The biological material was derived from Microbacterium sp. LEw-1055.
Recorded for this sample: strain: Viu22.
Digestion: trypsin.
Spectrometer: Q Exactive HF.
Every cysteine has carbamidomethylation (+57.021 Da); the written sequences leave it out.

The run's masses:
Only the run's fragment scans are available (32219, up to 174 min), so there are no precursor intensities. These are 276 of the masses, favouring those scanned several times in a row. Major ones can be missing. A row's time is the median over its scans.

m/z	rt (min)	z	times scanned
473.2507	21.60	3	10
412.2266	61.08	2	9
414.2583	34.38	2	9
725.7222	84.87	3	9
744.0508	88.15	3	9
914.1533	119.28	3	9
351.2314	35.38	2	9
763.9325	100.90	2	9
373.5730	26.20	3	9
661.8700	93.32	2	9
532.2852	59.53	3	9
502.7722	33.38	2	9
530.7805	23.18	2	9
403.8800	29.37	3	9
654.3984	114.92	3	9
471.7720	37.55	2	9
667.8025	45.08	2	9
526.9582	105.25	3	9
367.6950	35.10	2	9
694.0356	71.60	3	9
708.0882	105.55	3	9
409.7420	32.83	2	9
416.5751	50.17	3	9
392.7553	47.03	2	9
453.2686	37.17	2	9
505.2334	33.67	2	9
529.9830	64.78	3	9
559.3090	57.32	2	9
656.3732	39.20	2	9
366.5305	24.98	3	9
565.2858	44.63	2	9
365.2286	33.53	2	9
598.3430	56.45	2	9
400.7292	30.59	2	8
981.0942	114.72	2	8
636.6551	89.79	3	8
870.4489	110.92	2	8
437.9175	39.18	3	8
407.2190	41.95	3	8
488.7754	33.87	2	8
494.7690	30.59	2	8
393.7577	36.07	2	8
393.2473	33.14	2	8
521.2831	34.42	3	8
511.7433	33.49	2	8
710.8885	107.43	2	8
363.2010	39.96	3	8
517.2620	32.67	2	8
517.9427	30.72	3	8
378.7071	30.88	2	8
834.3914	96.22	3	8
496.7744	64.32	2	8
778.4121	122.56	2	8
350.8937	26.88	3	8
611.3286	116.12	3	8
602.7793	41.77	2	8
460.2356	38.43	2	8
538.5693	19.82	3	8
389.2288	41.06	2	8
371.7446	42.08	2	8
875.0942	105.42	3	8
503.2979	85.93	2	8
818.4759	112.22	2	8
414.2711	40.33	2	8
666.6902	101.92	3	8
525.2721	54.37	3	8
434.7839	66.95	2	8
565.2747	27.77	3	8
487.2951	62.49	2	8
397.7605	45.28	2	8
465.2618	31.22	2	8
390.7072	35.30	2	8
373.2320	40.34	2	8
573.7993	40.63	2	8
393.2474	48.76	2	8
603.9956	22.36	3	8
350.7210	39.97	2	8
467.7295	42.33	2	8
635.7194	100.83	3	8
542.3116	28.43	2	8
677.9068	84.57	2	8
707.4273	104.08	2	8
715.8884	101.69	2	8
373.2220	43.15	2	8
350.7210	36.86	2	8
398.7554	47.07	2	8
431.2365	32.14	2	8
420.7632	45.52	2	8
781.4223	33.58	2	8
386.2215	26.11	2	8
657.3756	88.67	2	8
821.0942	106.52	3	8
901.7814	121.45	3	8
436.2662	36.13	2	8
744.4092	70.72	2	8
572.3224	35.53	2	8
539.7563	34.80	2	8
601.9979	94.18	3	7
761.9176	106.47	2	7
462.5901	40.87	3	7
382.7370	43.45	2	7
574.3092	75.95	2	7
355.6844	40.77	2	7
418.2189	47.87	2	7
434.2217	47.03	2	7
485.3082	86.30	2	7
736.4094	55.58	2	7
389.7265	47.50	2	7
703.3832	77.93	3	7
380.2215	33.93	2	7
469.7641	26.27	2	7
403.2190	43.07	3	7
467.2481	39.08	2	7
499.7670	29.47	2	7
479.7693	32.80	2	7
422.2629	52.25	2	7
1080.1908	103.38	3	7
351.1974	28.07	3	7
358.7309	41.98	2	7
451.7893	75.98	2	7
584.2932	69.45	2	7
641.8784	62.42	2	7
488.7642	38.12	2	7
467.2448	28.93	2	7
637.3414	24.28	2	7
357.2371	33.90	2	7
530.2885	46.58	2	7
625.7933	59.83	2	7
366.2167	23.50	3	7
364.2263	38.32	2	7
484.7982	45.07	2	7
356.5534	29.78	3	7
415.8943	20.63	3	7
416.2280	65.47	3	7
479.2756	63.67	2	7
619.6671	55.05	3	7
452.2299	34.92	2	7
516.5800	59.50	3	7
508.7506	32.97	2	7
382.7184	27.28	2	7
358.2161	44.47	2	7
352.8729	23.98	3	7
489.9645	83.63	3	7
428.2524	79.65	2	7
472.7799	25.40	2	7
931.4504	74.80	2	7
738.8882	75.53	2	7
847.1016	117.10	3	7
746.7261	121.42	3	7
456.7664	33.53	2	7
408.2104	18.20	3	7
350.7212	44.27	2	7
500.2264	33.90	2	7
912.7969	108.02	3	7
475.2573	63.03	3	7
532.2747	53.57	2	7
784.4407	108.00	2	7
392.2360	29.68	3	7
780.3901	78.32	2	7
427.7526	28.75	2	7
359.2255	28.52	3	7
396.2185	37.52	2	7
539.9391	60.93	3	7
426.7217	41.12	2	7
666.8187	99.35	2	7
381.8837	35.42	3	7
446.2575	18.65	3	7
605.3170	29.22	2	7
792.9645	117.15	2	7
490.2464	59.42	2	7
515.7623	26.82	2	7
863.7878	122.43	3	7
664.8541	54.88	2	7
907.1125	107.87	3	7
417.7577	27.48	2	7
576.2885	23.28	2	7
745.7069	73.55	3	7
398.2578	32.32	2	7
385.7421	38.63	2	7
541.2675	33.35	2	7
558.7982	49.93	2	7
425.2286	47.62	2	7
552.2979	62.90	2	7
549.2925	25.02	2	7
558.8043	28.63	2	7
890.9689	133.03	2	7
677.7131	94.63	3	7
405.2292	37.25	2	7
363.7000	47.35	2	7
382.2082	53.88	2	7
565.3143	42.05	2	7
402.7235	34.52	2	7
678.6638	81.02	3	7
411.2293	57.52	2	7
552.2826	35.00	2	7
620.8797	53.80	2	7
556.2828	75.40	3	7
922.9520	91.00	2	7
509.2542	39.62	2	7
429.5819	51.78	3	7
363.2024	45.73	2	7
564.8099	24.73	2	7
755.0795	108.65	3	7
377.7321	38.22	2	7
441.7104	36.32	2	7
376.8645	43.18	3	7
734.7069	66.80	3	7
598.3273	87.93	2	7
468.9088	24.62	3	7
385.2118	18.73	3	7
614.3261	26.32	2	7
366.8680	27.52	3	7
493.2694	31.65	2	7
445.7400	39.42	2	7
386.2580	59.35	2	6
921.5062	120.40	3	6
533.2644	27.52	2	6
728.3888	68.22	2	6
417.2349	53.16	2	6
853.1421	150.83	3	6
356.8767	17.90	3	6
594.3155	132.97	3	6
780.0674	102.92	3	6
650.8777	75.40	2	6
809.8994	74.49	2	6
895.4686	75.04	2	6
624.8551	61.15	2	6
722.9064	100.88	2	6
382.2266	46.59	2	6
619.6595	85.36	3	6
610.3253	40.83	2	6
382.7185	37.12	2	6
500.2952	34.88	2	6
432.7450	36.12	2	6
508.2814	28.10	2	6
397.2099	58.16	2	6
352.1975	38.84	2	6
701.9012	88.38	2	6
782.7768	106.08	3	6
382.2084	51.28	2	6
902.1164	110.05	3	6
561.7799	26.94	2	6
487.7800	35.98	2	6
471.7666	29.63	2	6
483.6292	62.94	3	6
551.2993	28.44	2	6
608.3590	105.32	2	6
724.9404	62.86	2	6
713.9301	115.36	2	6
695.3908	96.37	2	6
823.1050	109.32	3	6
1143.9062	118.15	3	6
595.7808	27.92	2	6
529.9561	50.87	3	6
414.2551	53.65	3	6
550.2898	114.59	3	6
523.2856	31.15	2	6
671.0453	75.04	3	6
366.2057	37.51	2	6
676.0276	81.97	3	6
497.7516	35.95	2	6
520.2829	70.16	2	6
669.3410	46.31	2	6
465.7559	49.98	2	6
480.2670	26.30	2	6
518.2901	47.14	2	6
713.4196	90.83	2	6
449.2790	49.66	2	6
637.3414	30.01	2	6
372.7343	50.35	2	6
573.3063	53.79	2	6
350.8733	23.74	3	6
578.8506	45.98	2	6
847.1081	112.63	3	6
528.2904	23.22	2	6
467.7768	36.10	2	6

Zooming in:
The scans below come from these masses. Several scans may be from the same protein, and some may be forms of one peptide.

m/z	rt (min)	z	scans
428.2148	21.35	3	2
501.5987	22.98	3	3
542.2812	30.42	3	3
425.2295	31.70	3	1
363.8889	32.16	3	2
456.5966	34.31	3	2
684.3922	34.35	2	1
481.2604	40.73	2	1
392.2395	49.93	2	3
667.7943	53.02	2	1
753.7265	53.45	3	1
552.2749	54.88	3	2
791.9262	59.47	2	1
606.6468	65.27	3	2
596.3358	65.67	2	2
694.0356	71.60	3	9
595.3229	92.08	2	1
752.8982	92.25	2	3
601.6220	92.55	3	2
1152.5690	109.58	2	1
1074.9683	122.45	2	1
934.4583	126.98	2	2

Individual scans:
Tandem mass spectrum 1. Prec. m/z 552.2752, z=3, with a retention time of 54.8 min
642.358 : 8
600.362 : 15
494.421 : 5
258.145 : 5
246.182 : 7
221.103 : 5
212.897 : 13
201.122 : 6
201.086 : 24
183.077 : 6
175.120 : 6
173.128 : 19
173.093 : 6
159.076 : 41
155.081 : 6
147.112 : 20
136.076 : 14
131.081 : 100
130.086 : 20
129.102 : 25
Annotated peaks: y_1 +K = 147.112 | y_2 +V = 246.182 | y_3^2 +V = 173.128 | y_6 +PAS = 600.362 | b_2 +SA = 159.076 | y_1-H2O = 129.102 | y_1-NH3 = 130.086 | a_2 = 131.081 | int. AE-CO = 173.093 | int. AE-H2O = 183.077 | int. AE = 201.086 | int. ASV = 258.145
Rank 1: SAEAEAIDHMPASVVK (highly likely, 90%)
From: ECF RNA polymerase sigma factor SigR (sigR, A0A4Y3QIW1, Microbacterium testaceum)

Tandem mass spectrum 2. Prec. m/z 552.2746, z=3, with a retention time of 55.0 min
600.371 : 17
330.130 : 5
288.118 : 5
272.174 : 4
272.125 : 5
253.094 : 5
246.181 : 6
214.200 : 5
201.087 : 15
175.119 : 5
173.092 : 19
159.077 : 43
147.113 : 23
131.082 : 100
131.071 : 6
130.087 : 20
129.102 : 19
Same precursor as scan 1 and at about the same time. The peaks in common include that scan's b_2, y_1, y_2 and y_6.
Annotated peaks: y_1 +K = 147.113 | y_2 +V = 246.181 | y_6 = 600.371 | b_2 +SA = 159.077 | b_3 +E = 288.118 | y_1-H2O = 129.102 | y_1-NH3 = 130.087 | a_2 = 131.082 | int. AE-CO = 173.092 | int. AE = 201.087 | int. DH = 253.094 | int. AEA = 272.125 | int. EAE = 330.130
Rank 1: SAEAEAIDHMPASVVK (highly likely, 90%)
From: ECF RNA polymerase sigma factor SigR (sigR, A0A4Y3QIW1, Microbacterium testaceum)

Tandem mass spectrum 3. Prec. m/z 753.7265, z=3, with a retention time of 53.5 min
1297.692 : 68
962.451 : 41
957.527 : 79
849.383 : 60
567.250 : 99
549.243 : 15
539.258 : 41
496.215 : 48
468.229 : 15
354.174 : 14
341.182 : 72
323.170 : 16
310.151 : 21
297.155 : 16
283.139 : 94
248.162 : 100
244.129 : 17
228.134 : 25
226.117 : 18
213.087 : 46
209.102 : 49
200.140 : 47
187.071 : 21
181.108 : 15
Annotated peaks: y_2 +TK = 248.162 | y_9 = 957.527 | y_12 +PDK = 1297.692 | b_2 +AD = 187.071 | b_5 +ATH = 496.215 | b_6 +A = 567.250 | b_9 +PGQ = 849.383 | b_10 +I = 962.451 | b_6-H2O = 549.243 | a_6 = 539.258 | int. HA-CO = 181.108 | int. HA = 209.102 | int. PD = 213.087 | int. APG = 226.117 | int. DK = 244.129 | int. PGQ = 283.139 | int. ATH = 310.151 | int. PDK = 341.182 | int. APGQ = 354.174
Rank 1: ADATHAPGQIPDKPALEGLETK (highly likely, 90%)

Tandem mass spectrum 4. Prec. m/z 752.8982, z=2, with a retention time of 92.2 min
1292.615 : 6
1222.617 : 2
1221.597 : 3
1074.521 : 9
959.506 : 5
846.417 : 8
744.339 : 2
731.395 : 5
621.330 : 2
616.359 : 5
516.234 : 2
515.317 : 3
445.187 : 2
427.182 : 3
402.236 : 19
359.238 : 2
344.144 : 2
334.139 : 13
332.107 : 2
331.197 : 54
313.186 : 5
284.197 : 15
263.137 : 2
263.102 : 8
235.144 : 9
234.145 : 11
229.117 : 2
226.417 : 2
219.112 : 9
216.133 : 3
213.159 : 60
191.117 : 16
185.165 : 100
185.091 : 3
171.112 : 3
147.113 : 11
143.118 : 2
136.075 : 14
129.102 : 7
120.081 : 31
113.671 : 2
Annotated peaks: y_1 +K = 147.113 | y_2 +S = 234.145 | y_3 +P = 331.197 | y_4 +A = 402.236 | y_5 +L = 515.317 | y_6 +T = 616.359 | y_7 +D = 731.395 | y_8 +D = 846.417 | y_9 +L = 959.506 | y_10 +D = 1074.521 | y_11 +F = 1221.597 | y_12 +A = 1292.615 | b_2 +LV = 213.159 | b_3 +A = 284.197 | y_1-H2O = 129.102 | y_2-H2O = 216.133 | y_3-H2O = 313.186 | a_2 = 185.165 | int. VA-CO = 143.118 | int. VA = 171.112 | int. PS = 185.091 | int. AF-CO = 191.117 | int. AF = 219.112 | int. DL = 229.117 | int. FD = 263.102 | int. DDT = 332.107 | int. AFD = 334.139 | int. DLD = 344.144 | immonium F = 120.081
Rank 1: LVAFDLDDTLAPSK (almost certain, 99%)
From: HAD-IIB family hydrolase (NMQ05_13930, A0ACD4B4F2, Microbacterium maritypicum)

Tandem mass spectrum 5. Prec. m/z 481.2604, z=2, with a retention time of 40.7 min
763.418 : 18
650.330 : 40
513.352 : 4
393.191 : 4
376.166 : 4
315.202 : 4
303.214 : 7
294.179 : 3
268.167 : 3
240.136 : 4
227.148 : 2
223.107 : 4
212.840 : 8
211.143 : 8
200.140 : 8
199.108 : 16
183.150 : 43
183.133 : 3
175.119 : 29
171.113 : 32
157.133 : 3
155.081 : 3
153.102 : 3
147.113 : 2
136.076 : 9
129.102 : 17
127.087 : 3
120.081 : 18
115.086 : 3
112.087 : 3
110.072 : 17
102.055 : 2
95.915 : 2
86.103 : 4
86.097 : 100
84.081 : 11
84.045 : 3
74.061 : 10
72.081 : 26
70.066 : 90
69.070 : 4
Annotated peaks: y_1 +R = 175.119 | y_3 +MS = 393.191 | y_6 +GTV = 650.330 | y_7 +I = 763.418 | b_2 +TP = 199.108 | y_3-NH3 = 376.166 | b_3-H2O = 294.179 | a_1 = 74.061 | a_2 = 171.113 | int. PI-CO = 183.150 | int. PI = 211.143 | int. PIG = 268.167 | immonium P = 70.066 | immonium V = 72.081 | immonium L/I = 86.097 | immonium R-NH3 = 112.087
Rank 1: TPIGTVMSR (almost certain, 99%)
From: ECF RNA polymerase sigma factor SigR (sigR, A0A4Y3QIW1, Microbacterium testaceum)

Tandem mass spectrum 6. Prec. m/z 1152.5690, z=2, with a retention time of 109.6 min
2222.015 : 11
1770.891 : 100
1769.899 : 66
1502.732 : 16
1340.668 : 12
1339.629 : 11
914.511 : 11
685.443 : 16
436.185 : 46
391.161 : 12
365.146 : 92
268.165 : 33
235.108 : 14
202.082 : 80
Annotated peaks: y_6 = 685.443 | y_8 +ND = 914.511 | y_12 = 1502.732 | y_15 +PGL = 1769.899 | b_2 +SN = 202.082 | b_3 +Y = 365.146 | b_4 +A = 436.185 | int. YA = 235.108 | int. AVP = 268.165 | y_15 M+1 = 1770.891
Rank 1: SNYAVPGLYFYDNDVVQIAR (highly likely, 90%)

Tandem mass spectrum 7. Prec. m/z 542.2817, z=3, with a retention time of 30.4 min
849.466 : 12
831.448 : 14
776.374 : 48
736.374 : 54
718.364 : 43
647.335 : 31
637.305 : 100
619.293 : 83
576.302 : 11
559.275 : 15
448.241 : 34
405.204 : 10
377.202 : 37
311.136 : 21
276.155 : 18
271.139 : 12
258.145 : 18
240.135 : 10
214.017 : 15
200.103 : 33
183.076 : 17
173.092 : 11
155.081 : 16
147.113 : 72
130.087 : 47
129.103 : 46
Annotated peaks: y_1 +K = 147.113 | y_2 +E = 276.155 | y_3 +T = 377.202 | y_4 +A = 448.241 | y_5 +Q = 576.302 | y_6 +A = 647.335 | y_7 +E = 776.374 | b_5 = 637.305 | b_6 +V = 736.374 | y_1-H2O = 129.103 | y_1-NH3 = 130.087 | y_2-H2O = 258.145 | y_5-NH3 = 559.275 | b_3-H2O = 405.204 | b_5-H2O = 619.293 | b_6-H2O = 718.364 | b_7-H2O = 831.448 | int. AT-H2O = 155.081 | int. AT = 173.092 | int. AQ = 200.103 | int. AQA = 271.139
Rank 1: EHRVDVLEAQATEK (almost certain, 99%)

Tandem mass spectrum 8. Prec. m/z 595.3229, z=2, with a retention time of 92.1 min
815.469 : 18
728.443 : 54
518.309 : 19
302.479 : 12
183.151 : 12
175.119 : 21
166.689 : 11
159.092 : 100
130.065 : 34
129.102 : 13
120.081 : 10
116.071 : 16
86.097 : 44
Annotated peaks: y_1 +R = 175.119 | y_4 +PVF = 518.309 | y_6 +PL = 728.443 | y_7 +S = 815.469 | immonium L/I = 86.097 | immonium F = 120.081 | immonium W = 159.092
Rank 1: STWSPLPVFR (highly likely, 90%)

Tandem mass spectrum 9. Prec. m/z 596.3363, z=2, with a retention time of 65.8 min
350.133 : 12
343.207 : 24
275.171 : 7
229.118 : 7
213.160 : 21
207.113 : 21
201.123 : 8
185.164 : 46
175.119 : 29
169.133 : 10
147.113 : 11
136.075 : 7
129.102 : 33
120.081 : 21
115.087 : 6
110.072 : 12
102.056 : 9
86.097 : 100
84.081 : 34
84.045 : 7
Annotated peaks: none
Rank 1: no peptide assigned

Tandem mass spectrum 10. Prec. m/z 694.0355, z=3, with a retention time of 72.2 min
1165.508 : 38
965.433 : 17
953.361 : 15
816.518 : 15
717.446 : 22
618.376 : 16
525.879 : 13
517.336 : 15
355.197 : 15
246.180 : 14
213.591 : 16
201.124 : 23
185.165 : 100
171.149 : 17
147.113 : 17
Annotated peaks: y_1 +K = 147.113 | y_2 +V = 246.180 | y_5 +VTA = 517.336 | y_6 +T = 618.376 | y_7 +V = 717.446 | y_8 +V = 816.518 | b_10 = 965.433 | b_12 +AE = 1165.508 | y_4-NH3^2 = 201.124 | a_2 = 185.165
Rank 1: LVGGDHAGEEAEVVVTVTAVK (highly likely, 90%)

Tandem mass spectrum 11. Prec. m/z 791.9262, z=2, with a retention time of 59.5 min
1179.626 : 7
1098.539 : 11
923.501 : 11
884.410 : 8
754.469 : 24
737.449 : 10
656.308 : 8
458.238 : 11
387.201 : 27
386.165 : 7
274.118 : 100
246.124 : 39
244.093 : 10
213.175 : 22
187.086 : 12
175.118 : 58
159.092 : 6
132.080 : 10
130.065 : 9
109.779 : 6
Annotated peaks: y_1 +R = 175.118 | y_7 = 754.469 | b_2 +SW = 274.118 | b_3 +L = 387.201 | b_4 +A = 458.238 | y_9-NH3 = 923.501 | y_12-NH3 = 1179.626 | a_2 = 246.124 | immonium W = 159.092
Rank 1: SWLAANADAAPALRR (highly likely, 90%)

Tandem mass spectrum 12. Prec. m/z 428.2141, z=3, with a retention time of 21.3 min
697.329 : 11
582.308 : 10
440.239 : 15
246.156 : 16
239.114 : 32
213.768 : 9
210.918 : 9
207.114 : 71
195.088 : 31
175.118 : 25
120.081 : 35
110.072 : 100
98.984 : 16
Annotated peaks: y_1 +R = 175.118 | y_2 +A = 246.156 | y_4 +GH = 440.239 | y_6 +AA = 582.308 | y_7 +D = 697.329 | a_2 = 207.114 | int. GH = 195.088 | int. TH = 239.114 | immonium H = 110.072 | immonium F = 120.081
Rank 1: SFTHLDAAGHAR (highly likely, 90%)

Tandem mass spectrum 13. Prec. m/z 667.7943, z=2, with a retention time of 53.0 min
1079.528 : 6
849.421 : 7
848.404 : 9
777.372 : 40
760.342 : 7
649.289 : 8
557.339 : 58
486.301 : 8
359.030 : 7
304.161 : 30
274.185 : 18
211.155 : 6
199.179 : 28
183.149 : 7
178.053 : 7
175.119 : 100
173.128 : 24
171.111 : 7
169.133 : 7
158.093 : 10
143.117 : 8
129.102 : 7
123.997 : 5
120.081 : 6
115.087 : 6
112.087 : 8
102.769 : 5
Annotated peaks: none
Rank 1: none found

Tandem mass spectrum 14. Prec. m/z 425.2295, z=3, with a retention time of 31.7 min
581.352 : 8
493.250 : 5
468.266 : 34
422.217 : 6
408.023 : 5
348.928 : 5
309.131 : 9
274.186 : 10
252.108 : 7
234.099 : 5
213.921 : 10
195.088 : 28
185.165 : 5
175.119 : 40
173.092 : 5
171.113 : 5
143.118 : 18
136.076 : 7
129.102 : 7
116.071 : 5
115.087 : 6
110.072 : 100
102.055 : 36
Annotated peaks: y_1 +R = 175.119 | y_2 +V = 274.186 | y_4 +GH = 468.266 | y_5 +L = 581.352 | b_3 +GGH = 252.108 | b_4 +G = 309.131 | b_5 +I = 422.217 | b_6 +A = 493.250 | b_3-H2O = 234.099 | int. GI-CO = 143.118 | int. GI = 171.113 | int. GH = 195.088 | immonium E = 102.055 | immonium H = 110.072
Rank 1: GGHGIAAELGHVR (almost certain, 99%)

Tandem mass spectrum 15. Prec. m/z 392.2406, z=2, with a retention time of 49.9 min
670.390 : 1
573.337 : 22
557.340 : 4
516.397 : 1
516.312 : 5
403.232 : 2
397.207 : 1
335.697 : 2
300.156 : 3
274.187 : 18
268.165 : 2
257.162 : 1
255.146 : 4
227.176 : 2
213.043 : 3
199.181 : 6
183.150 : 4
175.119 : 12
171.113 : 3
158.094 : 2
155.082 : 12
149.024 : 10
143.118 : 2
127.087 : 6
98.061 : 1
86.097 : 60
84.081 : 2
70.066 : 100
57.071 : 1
Annotated peaks: y_1 +R = 175.119 | y_2 +V = 274.187 | y_3 +E = 403.232 | y_4 +L = 516.312 | y_5 +G = 573.337 | y_6 +P = 670.390 | y_6^2 = 335.697 | b_3 +LPG = 268.165 | y_1-NH3 = 158.094 | y_2-NH3 = 257.162 | a_2 = 183.150 | int. PG-CO = 127.087 | int. GL-CO = 143.118 | int. PG = 155.082 | int. GL = 171.113 | int. GLE = 300.156 | int. PGLE = 397.207 | immonium P = 70.066 | immonium L/I = 86.097
Rank 1: LPGLEVR (almost certain, 99%)
From: HAD-IIB family hydrolase (NMQ05_13930, A0ACD4B4F2, Microbacterium maritypicum)

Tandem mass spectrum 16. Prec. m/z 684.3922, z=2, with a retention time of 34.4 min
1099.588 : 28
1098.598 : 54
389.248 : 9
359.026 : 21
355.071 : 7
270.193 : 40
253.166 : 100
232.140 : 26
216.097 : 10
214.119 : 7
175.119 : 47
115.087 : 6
Annotated peaks: y_1 +R = 175.119 | y_3 +TL = 389.248 | y_11 = 1098.598 | b_2 +LR = 270.193 | b_2-NH3 = 253.166 | int. AAA = 214.119
Rank 1: LRPAAQAAAETLR (highly likely, 90%)

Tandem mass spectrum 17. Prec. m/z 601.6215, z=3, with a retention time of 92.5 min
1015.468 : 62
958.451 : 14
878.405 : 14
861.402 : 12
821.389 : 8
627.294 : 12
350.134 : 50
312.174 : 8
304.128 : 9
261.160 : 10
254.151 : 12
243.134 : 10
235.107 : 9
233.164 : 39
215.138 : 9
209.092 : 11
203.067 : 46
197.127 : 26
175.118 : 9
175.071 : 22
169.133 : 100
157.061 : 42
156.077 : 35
Annotated peaks: y_1 +H = 156.077 | y_2 +R = 312.174 | y_4 +WE = 627.294 | y_6 +SF = 861.402 | y_7 +P = 958.451 | y_8 +G = 1015.468 | b_2 +SD = 203.067 | b_3 +F = 350.134 | a_2 = 175.071 | int. PV-CO = 169.133 | int. PV = 197.127 | int. LE-CO = 215.138 | int. FL-CO = 233.164 | int. SF = 235.107 | int. LE = 243.134 | int. PVG = 254.151 | int. FL = 261.160
Rank 1: SDFLEPVGPSFWERH (almost certain, 99%)

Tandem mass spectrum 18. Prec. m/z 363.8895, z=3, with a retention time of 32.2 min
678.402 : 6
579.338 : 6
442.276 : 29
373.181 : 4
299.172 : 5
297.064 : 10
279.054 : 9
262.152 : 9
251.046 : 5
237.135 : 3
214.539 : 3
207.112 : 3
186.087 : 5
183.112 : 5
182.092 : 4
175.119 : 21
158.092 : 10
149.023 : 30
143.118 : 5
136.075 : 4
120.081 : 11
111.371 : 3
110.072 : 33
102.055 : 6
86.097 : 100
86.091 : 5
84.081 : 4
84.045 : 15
Annotated peaks: y_1 +R = 175.119 | y_4 +PAV = 442.276 | y_5 +H = 579.338 | y_6 +V = 678.402 | b_3 +LNA = 299.172 | y_1-NH3 = 158.092 | int. NA = 186.087 | int. VH = 237.135 | immonium L/I = 86.097 | immonium H = 110.072
Rank 1: LNAIVHPAVR (highly likely, 85%) / LNALVHPAVR (less likely, 10%)
I/L variants: identical fragment masses.
From: Dephospho-CoA kinase (coaE, A0A4Y3QPG7, Microbacterium testaceum)

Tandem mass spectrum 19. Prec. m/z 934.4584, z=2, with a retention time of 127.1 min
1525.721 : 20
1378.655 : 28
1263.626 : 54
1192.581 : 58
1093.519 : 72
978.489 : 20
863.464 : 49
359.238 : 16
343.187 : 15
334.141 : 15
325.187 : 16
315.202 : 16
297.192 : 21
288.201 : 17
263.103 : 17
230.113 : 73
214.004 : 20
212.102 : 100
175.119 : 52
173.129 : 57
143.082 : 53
Annotated peaks: y_1 +R = 175.119 | y_2 +L = 288.201 | y_3 +A = 359.238 | y_7 = 863.464 | y_8 +D = 978.489 | y_9 +D = 1093.519 | y_10 +V = 1192.581 | y_11 +A = 1263.626 | y_12 +D = 1378.655 | y_13 +F = 1525.721 | b_2 +AA = 143.082 | b_3 +S = 230.113 | b_3-H2O = 212.102 | b_4-H2O = 325.187 | int. FD = 263.103 | int. FDA = 334.141
Rank 1: AASLFDAVDDFEVEALR (almost certain, 99%)

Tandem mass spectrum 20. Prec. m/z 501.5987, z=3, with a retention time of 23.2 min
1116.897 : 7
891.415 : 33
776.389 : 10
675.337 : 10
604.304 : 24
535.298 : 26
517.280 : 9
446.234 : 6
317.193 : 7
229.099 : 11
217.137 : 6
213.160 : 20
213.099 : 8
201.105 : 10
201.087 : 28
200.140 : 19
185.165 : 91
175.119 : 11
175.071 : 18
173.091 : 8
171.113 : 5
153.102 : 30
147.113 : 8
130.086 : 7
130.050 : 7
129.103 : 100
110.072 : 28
Annotated peaks: y_1 +R = 175.119 | y_3 +AA = 317.193 | y_4 +E = 446.234 | y_6 +SA = 604.304 | y_7 +A = 675.337 | y_8 +T = 776.389 | y_9 +D = 891.415 | b_2 +IV = 213.160 | a_2 = 185.165 | int. VA = 171.113 | int. TA = 173.091 | int. AK = 200.140 | int. AE = 201.087
Rank 1: IVAEAKDTASAEAAR (almost certain, 99%)

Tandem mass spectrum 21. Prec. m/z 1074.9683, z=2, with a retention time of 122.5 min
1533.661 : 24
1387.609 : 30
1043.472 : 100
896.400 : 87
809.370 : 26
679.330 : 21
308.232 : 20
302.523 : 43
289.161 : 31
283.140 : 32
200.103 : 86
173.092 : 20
Annotated peaks: y_3 +GGR = 289.161 | y_7 = 809.370 | y_8 +S = 896.400 | y_9 +F = 1043.472 | y_13 = 1533.661 | b_2 +AQ = 200.103 | b_3-H2O = 283.140 | int. TA = 173.092
Rank 1: AQTAEDFDDIFSMFNQGGR (highly likely, 90%)

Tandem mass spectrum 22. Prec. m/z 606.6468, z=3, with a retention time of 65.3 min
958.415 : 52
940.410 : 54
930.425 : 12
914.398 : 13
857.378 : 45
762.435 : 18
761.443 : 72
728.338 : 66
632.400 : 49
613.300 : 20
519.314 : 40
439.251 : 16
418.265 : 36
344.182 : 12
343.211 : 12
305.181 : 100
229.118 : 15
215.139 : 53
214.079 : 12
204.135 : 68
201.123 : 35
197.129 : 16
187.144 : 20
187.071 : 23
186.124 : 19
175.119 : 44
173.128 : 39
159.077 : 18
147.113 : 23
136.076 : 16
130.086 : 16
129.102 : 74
Annotated peaks: y_1 +K = 147.113 | y_2 +G = 204.135 | y_3 +T = 305.181 | y_4 +L = 418.265 | y_5 +T = 519.314 | y_6 +L = 632.400 | y_7 +E = 761.443 | b_5 = 613.300 | b_6 +D = 728.338 | b_7 +E = 857.378 | b_8 +T = 958.415 | y_1-H2O = 129.102 | y_1-NH3 = 130.086 | y_2-H2O = 186.124 | y_4-NH3^2 = 201.123 | b_8-H2O = 940.410 | a_8 = 930.425 | int. TG = 159.077 | int. LT-CO = 187.144 | int. LT-H2O = 197.129 | int. LT = 215.139 | int. ID = 229.118 | int. ELT = 344.182
Rank 1: NNRIDDETVELTLTGK (almost certain, 99%)

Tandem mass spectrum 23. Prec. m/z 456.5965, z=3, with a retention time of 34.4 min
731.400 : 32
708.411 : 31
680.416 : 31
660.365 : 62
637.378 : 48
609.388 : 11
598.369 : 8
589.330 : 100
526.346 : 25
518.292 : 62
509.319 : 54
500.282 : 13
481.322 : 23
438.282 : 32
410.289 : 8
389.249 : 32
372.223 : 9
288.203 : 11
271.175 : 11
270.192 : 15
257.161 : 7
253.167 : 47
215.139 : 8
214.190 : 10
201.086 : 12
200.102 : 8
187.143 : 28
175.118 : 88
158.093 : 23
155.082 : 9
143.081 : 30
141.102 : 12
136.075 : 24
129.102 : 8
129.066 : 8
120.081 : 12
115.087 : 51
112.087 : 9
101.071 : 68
Same neutral mass as scan 16, in a different charge state and at about the same time. The peaks in common include that scan's b_2, y_1 and y_3.
Annotated peaks: y_1 +R = 175.118 | y_2 +L = 288.203 | y_3 +T = 389.249 | y_4 +E = 518.292 | y_5 +A = 589.330 | y_6 +A = 660.365 | y_7 +A = 731.400 | b_2 +LR = 270.192 | b_4 +PA = 438.282 | b_5 +A = 509.319 | b_6 +Q = 637.378 | b_7 +A = 708.411 | y_1-NH3 = 158.093 | y_2-NH3 = 271.175 | y_3-NH3 = 372.223 | y_4-H2O = 500.282 | b_2-NH3 = 253.167 | a_4 = 410.289 | a_5 = 481.322 | a_7 = 680.416 | int. AA-CO = 115.087 | int. AA = 143.081 | int. TL-CO = 187.143 | int. AQ = 200.102 | int. AE = 201.086 | int. TL = 215.139 | immonium Q = 101.071 | immonium R-NH3 = 112.087
Rank 1: LRPAAQAAAETLR (almost certain, 99%)

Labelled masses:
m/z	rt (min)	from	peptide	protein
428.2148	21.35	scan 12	SFTHLDAAGHAR	-
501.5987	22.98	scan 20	IVAEAKDTASAEAAR	-
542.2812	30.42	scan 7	EHRVDVLEAQATEK	-
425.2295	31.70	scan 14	GGHGIAAELGHVR	-
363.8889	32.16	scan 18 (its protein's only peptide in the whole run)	LNAIVHPAVR	coaE (rests on one peptide)
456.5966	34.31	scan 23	LRPAAQAAAETLR	-
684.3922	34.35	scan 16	LRPAAQAAAETLR	-
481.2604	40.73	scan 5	TPIGTVMSR	sigR
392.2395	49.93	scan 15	LPGLEVR	HAD-IIB family hydrolase (A0ACD4B4F2)
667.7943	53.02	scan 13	not assigned	-
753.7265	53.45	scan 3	ADATHAPGQIPDKPALEGLETK	-
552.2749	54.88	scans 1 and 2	SAEAEAIDHMPASVVK	sigR
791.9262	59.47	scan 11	SWLAANADAAPALRR	-
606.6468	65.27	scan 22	NNRIDDETVELTLTGK	-
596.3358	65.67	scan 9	not assigned	-
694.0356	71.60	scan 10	LVGGDHAGEEAEVVVTVTAVK	-
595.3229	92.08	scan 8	STWSPLPVFR	-
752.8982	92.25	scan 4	LVAFDLDDTLAPSK	HAD-IIB family hydrolase (A0ACD4B4F2)
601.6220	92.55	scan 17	SDFLEPVGPSFWERH	-
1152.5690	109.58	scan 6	SNYAVPGLYFYDNDVVQIAR	-
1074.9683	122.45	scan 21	AQTAEDFDDIFSMFNQGGR	-
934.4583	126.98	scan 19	AASLFDAVDDFEVEALR	-

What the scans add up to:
- Scans 1, 2 and 5: 2 peptides of ECF RNA polymerase sigma factor SigR (sigR, A0A4Y3QIW1, Microbacterium testaceum). These scans cover residues 142-157 and 190-198 of its 227 residues.
- Scans 4 and 15: 2 peptides of HAD-IIB family hydrolase (NMQ05_13930, A0ACD4B4F2, Microbacterium maritypicum). These scans cover residues 6-19 and 168-174 of its 251 residues.